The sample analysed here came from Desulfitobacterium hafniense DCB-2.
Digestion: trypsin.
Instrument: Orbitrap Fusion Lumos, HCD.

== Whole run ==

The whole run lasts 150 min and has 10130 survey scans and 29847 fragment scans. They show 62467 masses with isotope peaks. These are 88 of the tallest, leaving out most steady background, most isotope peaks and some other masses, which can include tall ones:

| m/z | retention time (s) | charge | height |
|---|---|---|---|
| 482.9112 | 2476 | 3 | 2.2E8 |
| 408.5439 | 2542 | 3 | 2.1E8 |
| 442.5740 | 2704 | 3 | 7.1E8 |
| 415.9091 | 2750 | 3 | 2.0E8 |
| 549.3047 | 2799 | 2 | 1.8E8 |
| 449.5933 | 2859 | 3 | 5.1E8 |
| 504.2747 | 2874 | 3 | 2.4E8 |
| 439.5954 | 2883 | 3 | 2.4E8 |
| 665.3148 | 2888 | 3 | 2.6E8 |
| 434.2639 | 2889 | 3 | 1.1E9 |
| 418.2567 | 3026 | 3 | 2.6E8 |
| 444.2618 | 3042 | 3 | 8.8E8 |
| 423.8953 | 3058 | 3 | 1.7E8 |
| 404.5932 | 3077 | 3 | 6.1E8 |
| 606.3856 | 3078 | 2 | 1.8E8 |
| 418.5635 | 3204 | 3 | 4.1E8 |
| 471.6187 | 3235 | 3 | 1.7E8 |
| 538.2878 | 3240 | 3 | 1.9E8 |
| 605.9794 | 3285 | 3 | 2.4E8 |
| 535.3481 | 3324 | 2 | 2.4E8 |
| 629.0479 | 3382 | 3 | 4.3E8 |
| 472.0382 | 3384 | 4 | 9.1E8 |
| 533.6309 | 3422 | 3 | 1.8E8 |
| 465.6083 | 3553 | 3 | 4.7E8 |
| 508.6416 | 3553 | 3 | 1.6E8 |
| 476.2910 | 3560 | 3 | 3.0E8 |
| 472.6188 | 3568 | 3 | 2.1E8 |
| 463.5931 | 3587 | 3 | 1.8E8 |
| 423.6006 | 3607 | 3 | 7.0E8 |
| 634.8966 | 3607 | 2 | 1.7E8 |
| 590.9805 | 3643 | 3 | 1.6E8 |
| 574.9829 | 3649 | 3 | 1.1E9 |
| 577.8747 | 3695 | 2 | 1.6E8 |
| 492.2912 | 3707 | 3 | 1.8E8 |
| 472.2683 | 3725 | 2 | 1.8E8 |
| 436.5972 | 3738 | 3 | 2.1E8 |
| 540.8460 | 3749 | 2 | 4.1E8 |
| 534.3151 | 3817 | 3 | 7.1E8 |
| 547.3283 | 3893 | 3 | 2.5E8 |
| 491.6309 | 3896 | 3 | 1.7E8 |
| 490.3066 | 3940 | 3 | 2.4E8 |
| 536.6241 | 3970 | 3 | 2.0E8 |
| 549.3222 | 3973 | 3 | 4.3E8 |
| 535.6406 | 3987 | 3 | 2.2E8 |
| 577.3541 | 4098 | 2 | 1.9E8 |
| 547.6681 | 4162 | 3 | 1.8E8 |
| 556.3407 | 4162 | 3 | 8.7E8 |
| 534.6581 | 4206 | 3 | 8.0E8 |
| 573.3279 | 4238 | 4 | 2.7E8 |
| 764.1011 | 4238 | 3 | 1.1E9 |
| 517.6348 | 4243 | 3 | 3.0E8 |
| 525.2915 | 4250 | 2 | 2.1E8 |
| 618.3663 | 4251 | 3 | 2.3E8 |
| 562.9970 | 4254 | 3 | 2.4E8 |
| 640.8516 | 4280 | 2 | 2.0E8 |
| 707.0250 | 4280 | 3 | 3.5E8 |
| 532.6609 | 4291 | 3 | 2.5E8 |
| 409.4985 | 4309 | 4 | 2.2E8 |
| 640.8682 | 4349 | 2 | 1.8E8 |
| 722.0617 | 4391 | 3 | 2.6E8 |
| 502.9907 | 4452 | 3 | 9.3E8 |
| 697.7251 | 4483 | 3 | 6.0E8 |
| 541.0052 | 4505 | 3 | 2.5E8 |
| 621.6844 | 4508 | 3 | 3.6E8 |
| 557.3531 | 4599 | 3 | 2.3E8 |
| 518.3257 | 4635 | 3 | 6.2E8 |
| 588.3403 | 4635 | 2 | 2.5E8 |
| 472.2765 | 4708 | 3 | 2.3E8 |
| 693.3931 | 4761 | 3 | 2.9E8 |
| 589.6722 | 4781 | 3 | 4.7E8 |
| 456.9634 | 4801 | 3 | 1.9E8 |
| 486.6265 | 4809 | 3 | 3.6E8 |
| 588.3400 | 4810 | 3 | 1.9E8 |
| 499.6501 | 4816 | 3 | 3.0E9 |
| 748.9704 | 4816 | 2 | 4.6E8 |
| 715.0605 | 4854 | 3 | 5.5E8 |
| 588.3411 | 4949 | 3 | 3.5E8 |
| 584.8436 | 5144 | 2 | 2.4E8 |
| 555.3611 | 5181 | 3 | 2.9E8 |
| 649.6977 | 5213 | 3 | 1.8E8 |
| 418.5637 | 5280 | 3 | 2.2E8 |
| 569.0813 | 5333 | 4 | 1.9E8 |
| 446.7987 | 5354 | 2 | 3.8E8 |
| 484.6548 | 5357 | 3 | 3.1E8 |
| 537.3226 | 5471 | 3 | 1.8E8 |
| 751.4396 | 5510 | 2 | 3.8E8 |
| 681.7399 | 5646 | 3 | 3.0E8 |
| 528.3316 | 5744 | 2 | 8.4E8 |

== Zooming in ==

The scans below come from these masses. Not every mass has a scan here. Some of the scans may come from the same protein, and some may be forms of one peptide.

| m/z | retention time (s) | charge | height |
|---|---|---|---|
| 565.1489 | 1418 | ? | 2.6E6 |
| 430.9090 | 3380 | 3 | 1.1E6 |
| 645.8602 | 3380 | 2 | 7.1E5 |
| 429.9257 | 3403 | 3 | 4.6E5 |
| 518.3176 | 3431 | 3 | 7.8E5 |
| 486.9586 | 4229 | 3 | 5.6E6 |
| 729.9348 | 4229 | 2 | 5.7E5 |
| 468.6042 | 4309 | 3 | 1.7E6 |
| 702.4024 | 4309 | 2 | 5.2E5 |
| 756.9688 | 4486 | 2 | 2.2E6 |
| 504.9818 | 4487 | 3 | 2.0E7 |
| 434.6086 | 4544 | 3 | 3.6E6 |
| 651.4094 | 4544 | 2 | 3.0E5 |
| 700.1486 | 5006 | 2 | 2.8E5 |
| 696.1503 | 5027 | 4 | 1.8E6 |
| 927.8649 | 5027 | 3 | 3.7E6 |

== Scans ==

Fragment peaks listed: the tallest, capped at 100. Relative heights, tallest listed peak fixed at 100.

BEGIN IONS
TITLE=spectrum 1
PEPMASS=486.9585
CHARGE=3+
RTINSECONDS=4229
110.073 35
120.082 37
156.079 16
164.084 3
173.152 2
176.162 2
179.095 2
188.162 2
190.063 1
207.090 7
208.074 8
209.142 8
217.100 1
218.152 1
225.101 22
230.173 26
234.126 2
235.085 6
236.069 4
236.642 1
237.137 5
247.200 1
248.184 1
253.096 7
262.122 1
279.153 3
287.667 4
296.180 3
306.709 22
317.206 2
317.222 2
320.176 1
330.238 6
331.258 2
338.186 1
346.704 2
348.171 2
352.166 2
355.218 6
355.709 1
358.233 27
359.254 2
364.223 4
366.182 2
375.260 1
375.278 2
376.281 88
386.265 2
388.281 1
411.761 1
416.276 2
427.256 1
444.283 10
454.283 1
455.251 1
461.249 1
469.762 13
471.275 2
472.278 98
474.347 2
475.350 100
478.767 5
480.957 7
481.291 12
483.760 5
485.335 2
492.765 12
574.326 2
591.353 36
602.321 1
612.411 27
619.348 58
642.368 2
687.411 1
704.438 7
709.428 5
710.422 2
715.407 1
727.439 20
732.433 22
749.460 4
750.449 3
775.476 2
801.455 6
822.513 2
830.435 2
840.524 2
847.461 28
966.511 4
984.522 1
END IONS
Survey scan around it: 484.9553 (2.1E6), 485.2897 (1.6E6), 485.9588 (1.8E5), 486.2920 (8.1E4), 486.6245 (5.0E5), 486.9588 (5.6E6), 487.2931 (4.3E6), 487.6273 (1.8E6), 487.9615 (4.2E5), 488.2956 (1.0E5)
Matches:
1. [TMT6plex]-QNFLN[Deamidated]HVK[TMT6plex] - 99%
Peak assignments: {"376.281": "y1", "475.350": "y2", "612.411": "y3", "306.709": "y3(2+)", "727.439": "y4", "364.223": "y4(2+)", "840.524": "y5", "358.233": "b1", "472.278": "b2", "619.348": "b3", "732.433": "b4", "847.461": "b5", "984.522": "b6", "492.765": "b6(2+)", "359.254": "y1-NH3", "709.428": "y4-H2O", "355.709": "y4-NH3(2+)", "455.251": "b2-NH3", "602.321": "b3-NH3", "715.407": "b4-NH3", "830.435": "b5-NH3", "966.511": "b6-H2O", "483.760": "b6-H2O(2+)", "330.238": "a1", "444.283": "a2", "591.353": "a3", "704.438": "a4", "480.957": "prec-H2O(3+)", "209.142": "internal HV-CO", "225.101": "internal N[Deamidated]H-CO", "234.126": "internal NF-CO", "237.137": "internal HV", "253.096": "internal N[Deamidated]H", "262.122": "internal NF", "352.166": "internal N[Deamidated]HV", "366.182": "internal LN[Deamidated]H", "110.073": "immonium H", "120.082": "immonium F", "230.173": "tag ion"}

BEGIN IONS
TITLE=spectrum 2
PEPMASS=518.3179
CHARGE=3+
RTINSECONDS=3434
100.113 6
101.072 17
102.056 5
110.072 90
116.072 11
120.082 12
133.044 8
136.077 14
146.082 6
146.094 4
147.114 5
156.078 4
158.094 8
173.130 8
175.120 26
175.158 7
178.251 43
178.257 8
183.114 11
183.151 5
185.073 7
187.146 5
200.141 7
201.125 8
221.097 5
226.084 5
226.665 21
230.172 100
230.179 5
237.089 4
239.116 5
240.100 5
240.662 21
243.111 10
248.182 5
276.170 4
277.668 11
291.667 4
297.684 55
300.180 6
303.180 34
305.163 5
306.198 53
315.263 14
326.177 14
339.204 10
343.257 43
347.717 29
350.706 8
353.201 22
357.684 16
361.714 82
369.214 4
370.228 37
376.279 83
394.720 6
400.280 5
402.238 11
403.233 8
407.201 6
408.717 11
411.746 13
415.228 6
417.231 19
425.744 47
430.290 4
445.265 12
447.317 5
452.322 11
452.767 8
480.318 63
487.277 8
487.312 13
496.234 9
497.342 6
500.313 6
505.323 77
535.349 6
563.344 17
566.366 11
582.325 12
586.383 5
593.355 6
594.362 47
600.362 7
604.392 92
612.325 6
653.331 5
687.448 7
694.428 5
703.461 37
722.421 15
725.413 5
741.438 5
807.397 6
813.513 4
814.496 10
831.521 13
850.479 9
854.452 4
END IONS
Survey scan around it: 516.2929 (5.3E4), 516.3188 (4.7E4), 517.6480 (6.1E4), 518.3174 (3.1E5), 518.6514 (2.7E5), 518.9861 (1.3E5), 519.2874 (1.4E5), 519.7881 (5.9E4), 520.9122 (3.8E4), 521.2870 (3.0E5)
Matches:
1. [TMT6plex]-IHNQQVVEK[TMT6plex] - 99%
Peak assignments: {"376.279": "y1", "505.323": "y2", "604.392": "y3", "703.461": "y4", "831.521": "y5", "343.257": "b1", "480.318": "b2", "240.662": "b2(2+)", "594.362": "b3", "297.684": "b3(2+)", "722.421": "b4", "361.714": "b4(2+)", "850.479": "b5", "425.744": "b5(2+)", "487.312": "y2-H2O", "586.383": "y3-H2O", "813.513": "y5-H2O", "814.496": "y5-NH3", "353.201": "b4-NH3(2+)", "417.231": "b5-NH3(2+)", "315.263": "a1", "452.322": "a2", "566.366": "a3", "694.428": "a4", "243.111": "internal NQ", "101.072": "immonium Q", "102.056": "immonium E", "110.072": "immonium H", "230.172": "tag ion"}

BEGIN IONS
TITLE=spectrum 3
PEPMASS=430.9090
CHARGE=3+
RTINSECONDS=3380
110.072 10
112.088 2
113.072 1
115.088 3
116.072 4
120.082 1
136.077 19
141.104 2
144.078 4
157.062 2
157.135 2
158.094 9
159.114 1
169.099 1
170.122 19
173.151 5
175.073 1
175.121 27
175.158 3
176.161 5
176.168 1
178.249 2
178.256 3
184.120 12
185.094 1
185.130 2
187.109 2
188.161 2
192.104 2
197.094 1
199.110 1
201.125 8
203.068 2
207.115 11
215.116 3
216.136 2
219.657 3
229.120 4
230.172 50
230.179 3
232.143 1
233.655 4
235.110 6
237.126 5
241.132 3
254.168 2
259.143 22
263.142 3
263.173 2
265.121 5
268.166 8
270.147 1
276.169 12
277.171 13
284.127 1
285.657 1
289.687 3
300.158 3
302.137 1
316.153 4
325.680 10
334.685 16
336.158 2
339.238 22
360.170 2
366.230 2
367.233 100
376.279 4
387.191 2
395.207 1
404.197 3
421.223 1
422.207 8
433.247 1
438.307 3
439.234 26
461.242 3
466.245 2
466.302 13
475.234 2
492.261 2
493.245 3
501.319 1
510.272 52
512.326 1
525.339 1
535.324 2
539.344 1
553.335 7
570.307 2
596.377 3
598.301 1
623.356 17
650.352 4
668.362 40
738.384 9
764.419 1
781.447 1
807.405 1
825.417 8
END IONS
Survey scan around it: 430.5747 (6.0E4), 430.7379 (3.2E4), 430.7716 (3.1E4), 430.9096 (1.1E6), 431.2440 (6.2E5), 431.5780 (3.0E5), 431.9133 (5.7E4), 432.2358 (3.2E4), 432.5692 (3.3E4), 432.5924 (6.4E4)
Matches:
1. [TMT6plex]-HVSDIAYTR - 99%
Peak assignments: {"175.121": "y1", "276.169": "y2", "439.234": "y3", "510.272": "y4", "623.356": "y5", "738.384": "y6", "825.417": "y7", "367.233": "b1", "184.120": "b1(2+)", "466.302": "b2", "233.655": "b2(2+)", "553.335": "b3", "277.171": "b3(2+)", "668.362": "b4", "334.685": "b4(2+)", "781.447": "b5", "158.094": "y1-NH3", "259.143": "y2-NH3", "421.223": "y3-H2O", "422.207": "y3-NH3", "492.261": "y4-H2O", "493.245": "y4-NH3", "807.405": "y7-H2O", "535.324": "b3-H2O", "268.166": "b3-H2O(2+)", "650.352": "b4-H2O", "325.680": "b4-H2O(2+)", "339.238": "a1", "438.307": "a2", "525.339": "a3", "157.135": "internal IA-CO", "159.114": "internal VS-CO", "169.099": "internal VS-H2O", "175.073": "internal SD-CO", "185.130": "internal IA", "187.109": "internal VS", "201.125": "internal DI-CO", "203.068": "internal SD", "207.115": "internal AY-CO", "229.120": "internal DI", "235.110": "internal AY", "237.126": "internal YT-CO", "265.121": "internal YT", "284.127": "internal VSD-H2O", "300.158": "internal DIA", "302.137": "internal VSD", "316.153": "internal SDI", "336.158": "internal AYT", "387.191": "internal SDIA", "110.072": "immonium H", "112.088": "immonium R-NH3", "136.077": "immonium Y", "230.172": "tag ion"}

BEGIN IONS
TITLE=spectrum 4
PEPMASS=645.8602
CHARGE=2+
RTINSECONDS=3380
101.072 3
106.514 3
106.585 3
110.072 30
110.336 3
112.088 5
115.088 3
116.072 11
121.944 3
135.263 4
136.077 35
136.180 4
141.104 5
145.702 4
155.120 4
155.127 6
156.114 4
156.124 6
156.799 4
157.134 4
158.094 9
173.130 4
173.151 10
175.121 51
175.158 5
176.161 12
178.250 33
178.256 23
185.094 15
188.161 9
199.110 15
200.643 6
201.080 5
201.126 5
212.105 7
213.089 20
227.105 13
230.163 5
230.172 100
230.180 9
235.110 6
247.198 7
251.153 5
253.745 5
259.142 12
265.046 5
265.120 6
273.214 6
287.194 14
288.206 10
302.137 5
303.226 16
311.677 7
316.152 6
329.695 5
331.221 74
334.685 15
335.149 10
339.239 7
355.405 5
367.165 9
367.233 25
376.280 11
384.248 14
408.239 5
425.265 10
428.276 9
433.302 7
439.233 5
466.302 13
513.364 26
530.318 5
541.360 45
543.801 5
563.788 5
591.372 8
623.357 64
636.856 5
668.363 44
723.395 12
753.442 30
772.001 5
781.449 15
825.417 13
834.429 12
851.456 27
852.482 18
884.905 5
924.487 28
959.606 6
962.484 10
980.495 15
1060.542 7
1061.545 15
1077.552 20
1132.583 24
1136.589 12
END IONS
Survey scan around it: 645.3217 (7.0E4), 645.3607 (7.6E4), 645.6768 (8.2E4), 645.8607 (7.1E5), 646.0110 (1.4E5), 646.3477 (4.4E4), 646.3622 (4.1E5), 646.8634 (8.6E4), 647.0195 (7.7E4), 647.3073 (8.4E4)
Same neutral mass as scan 3, in a different charge state and at about the same time. Shared peaks include that scan's b2, b4, b4(2+), b5, y1, y3, y5 and y7.
Matches:
1. [TMT6plex]-HVSDIAYTR - 98%
Peak assignments: {"175.121": "y1", "439.233": "y3", "623.357": "y5", "825.417": "y7", "924.487": "y8", "367.233": "b1", "466.302": "b2", "668.363": "b4", "334.685": "b4(2+)", "781.449": "b5", "852.482": "b6", "158.094": "y1-NH3", "259.142": "y2-NH3", "339.239": "a1", "636.856": "prec-H2O(2+)", "302.137": "internal VSD", "316.152": "internal SDI", "110.072": "immonium H", "112.088": "immonium R-NH3", "136.077": "immonium Y", "230.172": "tag ion"}

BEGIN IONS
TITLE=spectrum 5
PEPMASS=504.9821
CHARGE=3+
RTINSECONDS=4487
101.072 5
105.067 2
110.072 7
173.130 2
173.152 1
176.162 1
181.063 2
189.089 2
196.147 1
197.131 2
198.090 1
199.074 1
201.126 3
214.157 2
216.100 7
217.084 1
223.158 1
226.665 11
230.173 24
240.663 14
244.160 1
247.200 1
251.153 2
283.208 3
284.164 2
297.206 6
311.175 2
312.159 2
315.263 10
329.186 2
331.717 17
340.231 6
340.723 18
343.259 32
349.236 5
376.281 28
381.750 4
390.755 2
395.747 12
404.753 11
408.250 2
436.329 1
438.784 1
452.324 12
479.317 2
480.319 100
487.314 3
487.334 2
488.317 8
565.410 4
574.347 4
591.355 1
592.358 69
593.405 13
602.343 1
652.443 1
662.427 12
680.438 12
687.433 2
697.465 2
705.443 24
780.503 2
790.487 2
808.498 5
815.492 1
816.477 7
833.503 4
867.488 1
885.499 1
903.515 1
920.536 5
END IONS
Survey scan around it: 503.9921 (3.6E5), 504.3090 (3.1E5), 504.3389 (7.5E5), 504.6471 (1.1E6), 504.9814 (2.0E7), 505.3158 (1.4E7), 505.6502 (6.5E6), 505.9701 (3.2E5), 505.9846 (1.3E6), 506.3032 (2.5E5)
Matches:
1. [TMT6plex]-IHISQLSEK[TMT6plex] - 99%
Peak assignments: {"376.281": "y1", "592.358": "y3", "705.443": "y4", "833.503": "y5", "920.536": "y6", "343.259": "b1", "480.319": "b2", "240.663": "b2(2+)", "593.405": "b3", "297.206": "b3(2+)", "680.438": "b4", "340.723": "b4(2+)", "808.498": "b5", "404.753": "b5(2+)", "487.314": "y2-H2O", "244.160": "y2-H2O(2+)", "574.347": "y3-H2O", "687.433": "y4-H2O", "815.492": "y5-H2O", "816.477": "y5-NH3", "408.250": "y5-H2O(2+)", "903.515": "y6-NH3", "662.427": "b4-H2O", "331.717": "b4-H2O(2+)", "790.487": "b5-H2O", "395.747": "b5-H2O(2+)", "315.263": "a1", "452.324": "a2", "565.410": "a3", "652.443": "a4", "780.503": "a5", "173.130": "internal IS-CO", "189.089": "internal SE-CO", "198.090": "internal SQ-H2O", "199.074": "internal SE-H2O", "201.126": "internal IS", "216.100": "internal SQ", "217.084": "internal SE", "223.158": "internal HI-CO", "251.153": "internal HI", "311.175": "internal ISQ-H2O", "329.186": "internal ISQ", "101.072": "immonium Q", "110.072": "immonium H", "230.173": "tag ion"}

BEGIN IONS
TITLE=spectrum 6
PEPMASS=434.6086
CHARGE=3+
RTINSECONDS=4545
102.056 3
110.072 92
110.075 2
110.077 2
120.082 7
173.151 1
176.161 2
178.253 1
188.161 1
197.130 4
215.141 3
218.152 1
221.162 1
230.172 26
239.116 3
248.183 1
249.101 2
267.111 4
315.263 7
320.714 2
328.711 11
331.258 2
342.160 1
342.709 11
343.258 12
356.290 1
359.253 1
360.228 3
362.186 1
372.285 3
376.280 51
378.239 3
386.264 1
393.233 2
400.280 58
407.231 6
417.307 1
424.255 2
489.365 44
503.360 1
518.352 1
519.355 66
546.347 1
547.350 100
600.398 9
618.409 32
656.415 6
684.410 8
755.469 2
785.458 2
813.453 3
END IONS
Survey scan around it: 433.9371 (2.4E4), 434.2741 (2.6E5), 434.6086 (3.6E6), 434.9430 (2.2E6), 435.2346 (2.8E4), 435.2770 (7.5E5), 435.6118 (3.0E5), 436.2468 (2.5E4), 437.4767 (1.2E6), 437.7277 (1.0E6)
Matches:
1. [TMT6plex]-LGFHEIK[TMT6plex] - 99%
Peak assignments: {"376.280": "y1", "489.365": "y2", "618.409": "y3", "755.469": "y4", "378.239": "y4(2+)", "343.258": "b1", "400.280": "b2", "547.350": "b3", "684.410": "b4", "342.709": "b4(2+)", "813.453": "b5", "407.231": "b5(2+)", "359.253": "y1-NH3", "600.398": "y3-H2O", "315.263": "a1", "372.285": "a2", "519.355": "a3", "656.415": "a4", "785.458": "a5", "239.116": "internal HE-CO", "249.101": "internal HE-H2O", "267.111": "internal HE", "342.160": "internal GFH", "102.056": "immonium E", "110.072": "immonium H", "120.082": "immonium F", "230.172": "tag ion"}

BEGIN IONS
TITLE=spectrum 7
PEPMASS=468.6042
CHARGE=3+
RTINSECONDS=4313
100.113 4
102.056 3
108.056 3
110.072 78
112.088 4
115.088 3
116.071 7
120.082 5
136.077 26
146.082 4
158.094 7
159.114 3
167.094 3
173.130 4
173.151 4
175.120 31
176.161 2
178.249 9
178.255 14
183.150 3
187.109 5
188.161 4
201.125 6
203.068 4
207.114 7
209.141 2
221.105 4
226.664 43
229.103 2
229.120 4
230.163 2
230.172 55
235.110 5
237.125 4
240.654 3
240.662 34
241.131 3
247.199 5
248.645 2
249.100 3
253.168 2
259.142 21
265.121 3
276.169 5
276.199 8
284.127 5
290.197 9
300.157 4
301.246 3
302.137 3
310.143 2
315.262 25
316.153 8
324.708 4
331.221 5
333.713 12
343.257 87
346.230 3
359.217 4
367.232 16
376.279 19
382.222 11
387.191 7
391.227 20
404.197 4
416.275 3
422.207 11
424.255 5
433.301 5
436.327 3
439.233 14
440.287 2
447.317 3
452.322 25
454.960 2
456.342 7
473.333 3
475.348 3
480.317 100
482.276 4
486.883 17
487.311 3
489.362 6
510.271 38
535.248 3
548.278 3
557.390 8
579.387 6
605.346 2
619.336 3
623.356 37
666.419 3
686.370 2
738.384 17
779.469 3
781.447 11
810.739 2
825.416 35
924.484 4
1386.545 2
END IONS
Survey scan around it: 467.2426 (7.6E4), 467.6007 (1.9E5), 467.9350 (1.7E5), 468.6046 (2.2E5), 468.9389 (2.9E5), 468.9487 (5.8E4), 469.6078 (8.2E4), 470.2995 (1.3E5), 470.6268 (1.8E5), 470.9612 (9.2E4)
Relative to scan 4, this peptide measures about 113.08 Da heavier. The peaks in common include that scan's y1, y3, y5, y7 and y8. Shifted by that mass, divided by the ion's charge: that scan's b1 to 480.317 (b2 here), b2 to 579.387 (b3 here), b4 to 781.447 (b5 here), b4(2+) to 391.227 (b5(2+) here).
Matches:
1. [TMT6plex]-LHVSDIAYTR - 99%
Peak assignments: {"175.120": "y1", "276.169": "y2", "439.233": "y3", "510.271": "y4", "623.356": "y5", "738.384": "y6", "825.416": "y7", "924.484": "y8", "343.257": "b1", "480.317": "b2", "240.662": "b2(2+)", "579.387": "b3", "290.197": "b3(2+)", "666.419": "b4", "333.713": "b4(2+)", "781.447": "b5", "391.227": "b5(2+)", "158.094": "y1-NH3", "259.142": "y2-NH3", "422.207": "y3-NH3", "605.346": "y5-H2O", "324.708": "b4-H2O(2+)", "382.222": "b5-H2O(2+)", "315.262": "a1", "452.322": "a2", "159.114": "internal VS-CO", "187.109": "internal VS", "201.125": "internal DI-CO", "203.068": "internal SD", "207.114": "internal AY-CO", "229.120": "internal DI", "235.110": "internal AY", "237.125": "internal YT-CO", "265.121": "internal YT", "284.127": "internal VSD-H2O", "300.157": "internal DIA", "302.137": "internal VSD", "316.153": "internal SDI", "387.191": "internal SDIA", "110.072": "immonium H", "112.088": "immonium R-NH3", "136.077": "immonium Y", "230.172": "tag ion"}

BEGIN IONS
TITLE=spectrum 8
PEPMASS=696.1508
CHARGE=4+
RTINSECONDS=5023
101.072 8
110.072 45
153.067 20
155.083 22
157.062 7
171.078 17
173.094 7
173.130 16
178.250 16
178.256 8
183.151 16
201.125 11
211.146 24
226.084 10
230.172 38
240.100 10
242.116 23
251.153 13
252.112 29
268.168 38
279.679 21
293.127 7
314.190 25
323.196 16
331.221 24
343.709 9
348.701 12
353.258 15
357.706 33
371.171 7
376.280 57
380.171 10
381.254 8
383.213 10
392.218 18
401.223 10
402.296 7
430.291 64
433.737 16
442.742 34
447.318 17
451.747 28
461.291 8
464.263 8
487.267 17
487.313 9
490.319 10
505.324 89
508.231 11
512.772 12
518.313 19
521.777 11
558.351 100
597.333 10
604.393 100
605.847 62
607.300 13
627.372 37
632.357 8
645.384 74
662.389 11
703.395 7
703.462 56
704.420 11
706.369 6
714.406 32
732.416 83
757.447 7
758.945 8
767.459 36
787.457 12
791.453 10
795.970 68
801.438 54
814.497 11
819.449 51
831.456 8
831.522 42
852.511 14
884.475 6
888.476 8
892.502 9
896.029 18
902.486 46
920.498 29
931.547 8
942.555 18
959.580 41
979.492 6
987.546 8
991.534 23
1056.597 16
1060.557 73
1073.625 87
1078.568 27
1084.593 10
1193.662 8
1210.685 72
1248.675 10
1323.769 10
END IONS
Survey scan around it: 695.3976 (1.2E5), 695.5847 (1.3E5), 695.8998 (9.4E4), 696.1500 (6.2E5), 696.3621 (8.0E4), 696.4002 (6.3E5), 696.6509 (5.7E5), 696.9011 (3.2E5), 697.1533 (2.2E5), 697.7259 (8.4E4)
Relative to scan 2, the neutral mass is about 1228.64 Da heavier. Shared peaks include that scan's y1, y2, y3, y4 and y5.
Matches:
1. [TMT6plex]-TVQSSSTASLGPLIHNQQVVEK[TMT6plex] - 99%
Peak assignments: {"376.280": "y1", "505.324": "y2", "604.393": "y3", "703.462": "y4", "831.522": "y5", "959.580": "y6", "1073.625": "y7", "1210.685": "y8", "605.847": "y8(2+)", "1323.769": "y9", "662.389": "y9(2+)", "767.459": "y11(2+)", "795.970": "y12(2+)", "852.511": "y13(2+)", "896.029": "y14(2+)", "931.547": "y15(2+)", "331.221": "b1", "430.291": "b2", "558.351": "b3", "645.384": "b4", "732.416": "b5", "819.449": "b6", "920.498": "b7", "991.534": "b8", "1078.568": "b9", "1248.675": "b11", "487.313": "y2-H2O", "814.497": "y5-NH3", "942.555": "y6-NH3", "1056.597": "y7-NH3", "1193.662": "y8-NH3", "597.333": "y8-NH3(2+)", "758.945": "y11-NH3(2+)", "787.457": "y12-NH3(2+)", "627.372": "b4-H2O", "714.406": "b5-H2O", "801.438": "b6-H2O", "902.486": "b7-H2O", "1060.557": "b9-H2O", "402.296": "a2", "704.420": "a5", "791.453": "a6", "892.502": "a7", "155.083": "internal GP", "173.094": "internal TA", "173.130": "internal SL-CO", "183.151": "internal PL-CO", "201.125": "internal SL", "211.146": "internal PL", "251.153": "internal IH", "252.112": "internal HN", "268.168": "internal LGP", "371.171": "internal NQQ", "380.171": "internal HNQ", "381.254": "internal LGPL", "461.291": "internal PLIH", "508.231": "internal HNQQ", "703.395": "internal PLIHNQ", "101.072": "immonium Q", "110.072": "immonium H", "230.172": "tag ion"}

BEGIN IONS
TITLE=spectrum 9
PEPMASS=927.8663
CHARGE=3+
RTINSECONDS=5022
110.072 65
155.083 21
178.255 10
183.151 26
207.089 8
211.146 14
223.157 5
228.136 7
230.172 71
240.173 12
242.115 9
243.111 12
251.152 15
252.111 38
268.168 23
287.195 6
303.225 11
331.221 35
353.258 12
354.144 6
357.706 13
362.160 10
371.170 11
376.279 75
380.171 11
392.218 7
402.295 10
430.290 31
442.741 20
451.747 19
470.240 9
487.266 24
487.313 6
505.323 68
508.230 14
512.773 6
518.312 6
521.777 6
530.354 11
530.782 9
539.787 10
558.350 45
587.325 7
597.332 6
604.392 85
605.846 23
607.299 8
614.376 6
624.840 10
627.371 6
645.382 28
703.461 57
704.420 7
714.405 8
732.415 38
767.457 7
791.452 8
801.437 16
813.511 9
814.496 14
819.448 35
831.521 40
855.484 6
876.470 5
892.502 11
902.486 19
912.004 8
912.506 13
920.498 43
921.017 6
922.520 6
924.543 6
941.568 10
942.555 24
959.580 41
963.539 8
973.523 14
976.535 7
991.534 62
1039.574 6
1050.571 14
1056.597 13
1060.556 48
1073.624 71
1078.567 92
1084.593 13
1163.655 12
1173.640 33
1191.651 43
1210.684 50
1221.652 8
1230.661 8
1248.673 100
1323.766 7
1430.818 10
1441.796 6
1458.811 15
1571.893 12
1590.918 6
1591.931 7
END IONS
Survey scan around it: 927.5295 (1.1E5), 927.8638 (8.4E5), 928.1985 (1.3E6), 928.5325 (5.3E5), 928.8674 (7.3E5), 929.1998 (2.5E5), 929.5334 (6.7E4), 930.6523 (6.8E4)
The same neutral mass as scan 8, in a different charge state and at about the same time. Shared peaks include scan 8's y4, y5, y6, y7, y8, y8(2+), y9 and y11(2+).
Matches:
1. [TMT6plex]-TVQSSSTASLGPLIHNQQVVEK[TMT6plex] - 99%
Peak assignments: {"376.279": "y1", "505.323": "y2", "604.392": "y3", "703.461": "y4", "831.521": "y5", "959.580": "y6", "1073.624": "y7", "1210.684": "y8", "605.846": "y8(2+)", "1323.766": "y9", "767.457": "y11(2+)", "1590.918": "y12", "331.221": "b1", "430.290": "b2", "558.350": "b3", "645.382": "b4", "732.415": "b5", "819.448": "b6", "920.498": "b7", "991.534": "b8", "1078.567": "b9", "1191.651": "b10", "1248.673": "b11", "1458.811": "b13", "1571.893": "b14", "912.004": "b16(2+)", "487.313": "y2-H2O", "813.511": "y5-H2O", "814.496": "y5-NH3", "941.568": "y6-H2O", "942.555": "y6-NH3", "1056.597": "y7-NH3", "597.332": "y8-NH3(2+)", "627.371": "b4-H2O", "714.405": "b5-H2O", "801.437": "b6-H2O", "902.486": "b7-H2O", "973.523": "b8-H2O", "1060.556": "b9-H2O", "1173.640": "b10-H2O", "1230.661": "b11-H2O", "1441.796": "b13-NH3", "303.225": "a1", "402.295": "a2", "530.354": "a3", "704.420": "a5", "791.452": "a6", "892.502": "a7", "963.539": "a8", "1050.571": "a9", "1163.655": "a10", "1430.818": "a13", "155.083": "internal GP", "183.151": "internal PL-CO", "211.146": "internal PL", "223.157": "internal IH-CO", "228.136": "internal VQ", "243.111": "internal NQ", "251.152": "internal IH", "252.111": "internal HN", "268.168": "internal LGP", "371.170": "internal NQQ", "380.171": "internal HNQ", "470.240": "internal NQQV", "508.230": "internal HNQQ", "110.072": "immonium H", "230.172": "tag ion", "912.506": "b16(2+) M+1", "1591.931": "y12 M+1"}

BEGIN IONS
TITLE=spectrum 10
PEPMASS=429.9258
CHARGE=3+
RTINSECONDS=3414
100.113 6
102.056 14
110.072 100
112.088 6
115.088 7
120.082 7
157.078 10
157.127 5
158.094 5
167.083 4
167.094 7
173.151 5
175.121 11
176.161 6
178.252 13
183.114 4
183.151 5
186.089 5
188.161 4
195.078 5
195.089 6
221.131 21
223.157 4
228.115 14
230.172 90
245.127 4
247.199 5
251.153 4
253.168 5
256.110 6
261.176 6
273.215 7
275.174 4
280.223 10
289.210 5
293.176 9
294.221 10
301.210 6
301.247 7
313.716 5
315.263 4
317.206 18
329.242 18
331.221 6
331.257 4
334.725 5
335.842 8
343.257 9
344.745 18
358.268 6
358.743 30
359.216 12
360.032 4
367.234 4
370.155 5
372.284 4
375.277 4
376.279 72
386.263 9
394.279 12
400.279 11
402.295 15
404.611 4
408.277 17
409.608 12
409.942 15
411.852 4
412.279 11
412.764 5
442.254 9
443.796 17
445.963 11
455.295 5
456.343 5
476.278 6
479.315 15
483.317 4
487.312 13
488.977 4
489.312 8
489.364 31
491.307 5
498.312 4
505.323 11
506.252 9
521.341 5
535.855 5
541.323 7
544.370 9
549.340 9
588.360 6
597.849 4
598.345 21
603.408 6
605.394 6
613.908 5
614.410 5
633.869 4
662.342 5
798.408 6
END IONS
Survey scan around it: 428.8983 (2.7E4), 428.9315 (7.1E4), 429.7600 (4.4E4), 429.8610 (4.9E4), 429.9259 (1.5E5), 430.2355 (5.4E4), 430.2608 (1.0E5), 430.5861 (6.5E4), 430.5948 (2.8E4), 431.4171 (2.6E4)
Matches:
1. [TMT6plex]-EM[Oxidation]VGHLK[TMT6plex] - 98%
Peak assignments: {"376.279": "y1", "489.364": "y2", "313.716": "y3(2+)", "359.216": "b1", "506.252": "b2", "662.342": "b4", "358.268": "y1-H2O", "442.254": "b2-CH4SO", "541.323": "b3-CH4SO", "598.345": "b4-CH4SO", "331.221": "a1", "102.056": "immonium E", "110.072": "immonium H", "230.172": "tag ion"}

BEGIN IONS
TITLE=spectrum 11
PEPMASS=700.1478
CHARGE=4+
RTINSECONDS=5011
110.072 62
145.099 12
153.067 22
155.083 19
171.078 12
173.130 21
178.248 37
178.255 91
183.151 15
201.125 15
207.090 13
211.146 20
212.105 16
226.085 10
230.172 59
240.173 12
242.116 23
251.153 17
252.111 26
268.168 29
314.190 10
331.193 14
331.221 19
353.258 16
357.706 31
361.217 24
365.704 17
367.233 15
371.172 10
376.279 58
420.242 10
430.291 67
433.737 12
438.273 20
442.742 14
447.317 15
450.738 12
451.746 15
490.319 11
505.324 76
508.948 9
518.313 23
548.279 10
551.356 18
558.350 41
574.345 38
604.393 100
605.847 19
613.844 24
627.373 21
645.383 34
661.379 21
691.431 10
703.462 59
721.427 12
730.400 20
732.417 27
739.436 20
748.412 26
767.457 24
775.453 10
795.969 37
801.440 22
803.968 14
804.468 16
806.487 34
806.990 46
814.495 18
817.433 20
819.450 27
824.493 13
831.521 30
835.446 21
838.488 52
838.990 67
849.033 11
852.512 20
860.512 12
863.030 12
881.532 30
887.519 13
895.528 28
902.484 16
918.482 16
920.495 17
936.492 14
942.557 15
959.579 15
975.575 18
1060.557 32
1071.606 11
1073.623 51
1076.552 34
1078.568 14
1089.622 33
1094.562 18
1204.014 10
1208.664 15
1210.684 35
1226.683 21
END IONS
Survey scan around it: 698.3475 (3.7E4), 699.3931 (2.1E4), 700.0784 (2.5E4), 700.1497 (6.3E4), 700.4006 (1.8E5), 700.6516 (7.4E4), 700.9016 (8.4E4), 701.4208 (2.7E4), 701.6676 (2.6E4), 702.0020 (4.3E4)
Matches:
1. [TMT6plex]-TVQSSSTASLGP[Oxidation]LIHNQQVVEK[TMT6plex] - 15%
2. [TMT6plex]-TVQSSSTASLGPLIH[Oxidation]NQQVVEK[TMT6plex] - 10%
Peak assignments for the leading candidate: {"376.279": "y1", "505.324": "y2", "604.393": "y3", "703.462": "y4", "831.521": "y5", "959.579": "y6", "1073.623": "y7", "1210.684": "y8", "605.847": "y8(2+)", "775.453": "y11(2+)", "803.968": "y12(2+)", "860.512": "y13(2+)", "331.221": "b1", "430.291": "b2", "558.350": "b3", "645.383": "b4", "732.417": "b5", "819.450": "b6", "920.495": "b7", "1078.568": "b9", "814.495": "y5-NH3", "942.557": "y6-NH3", "627.373": "b4-H2O", "801.440": "b6-H2O", "902.484": "b7-H2O", "1060.557": "b9-H2O", "371.172": "internal NQQ", "110.072": "immonium H", "230.172": "tag ion", "804.468": "y12(2+) M+1"}

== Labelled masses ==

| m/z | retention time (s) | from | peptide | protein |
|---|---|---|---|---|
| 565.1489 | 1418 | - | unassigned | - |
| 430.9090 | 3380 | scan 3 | [TMT6plex]-HVSDIAYTR | ispH |
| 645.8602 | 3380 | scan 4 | [TMT6plex]-HVSDIAYTR | ispH |
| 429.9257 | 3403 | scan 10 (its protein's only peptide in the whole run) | [TMT6plex]-EM[Oxidation]VGHLK[TMT6plex] | TRAP dicarboxylate transporter, DctM subunit (B8FQF1) (rests on one peptide) |
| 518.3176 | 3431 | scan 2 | [TMT6plex]-IHNQQVVEK[TMT6plex] | ispH |
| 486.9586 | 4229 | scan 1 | [TMT6plex]-QNFLN[Deamidated]HVK[TMT6plex] | Thioredoxin-disulfide reductase (B8FU89) |
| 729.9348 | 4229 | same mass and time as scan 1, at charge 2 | [TMT6plex]-QNFLN[Deamidated]HVK[TMT6plex] | Thioredoxin-disulfide reductase (B8FU89) |
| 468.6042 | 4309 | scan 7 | [TMT6plex]-LHVSDIAYTR | ispH |
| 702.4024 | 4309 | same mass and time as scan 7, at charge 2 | [TMT6plex]-LHVSDIAYTR | ispH |
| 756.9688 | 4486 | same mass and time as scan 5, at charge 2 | [TMT6plex]-IHISQLSEK[TMT6plex] | ispH |
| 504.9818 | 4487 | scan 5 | [TMT6plex]-IHISQLSEK[TMT6plex] | ispH |
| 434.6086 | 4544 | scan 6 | [TMT6plex]-LGFHEIK[TMT6plex] | Thioredoxin-disulfide reductase (B8FU89) |
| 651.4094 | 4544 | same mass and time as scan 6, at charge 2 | [TMT6plex]-LGFHEIK[TMT6plex] | Thioredoxin-disulfide reductase (B8FU89) |
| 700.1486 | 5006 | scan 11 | [TMT6plex]-TVQSSSTASLGP[Oxidation]LIHNQQVVEK[TMT6plex] (only a guess) | ispH, if the peptide is right |
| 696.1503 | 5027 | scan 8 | [TMT6plex]-TVQSSSTASLGPLIHNQQVVEK[TMT6plex] | ispH |
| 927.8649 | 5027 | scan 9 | [TMT6plex]-TVQSSSTASLGPLIHNQQVVEK[TMT6plex] | ispH |

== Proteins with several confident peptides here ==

- Scans 1 and 6: 2 peptides of Thioredoxin-disulfide reductase (Dhaf_2475, B8FU89). These scans cover residues 58-64 and 70-77 of its 293 residues.
- Scans 2, 3, 4, 5, 7, 8 and 9: 5 peptides of 4-hydroxy-3-methylbut-2-enyl diphosphate reductase (ispH, B8G2Q3). These scans cover residues 25-46, 497-506 and 583-591 of its 661 residues. Scan 11 may belong here too.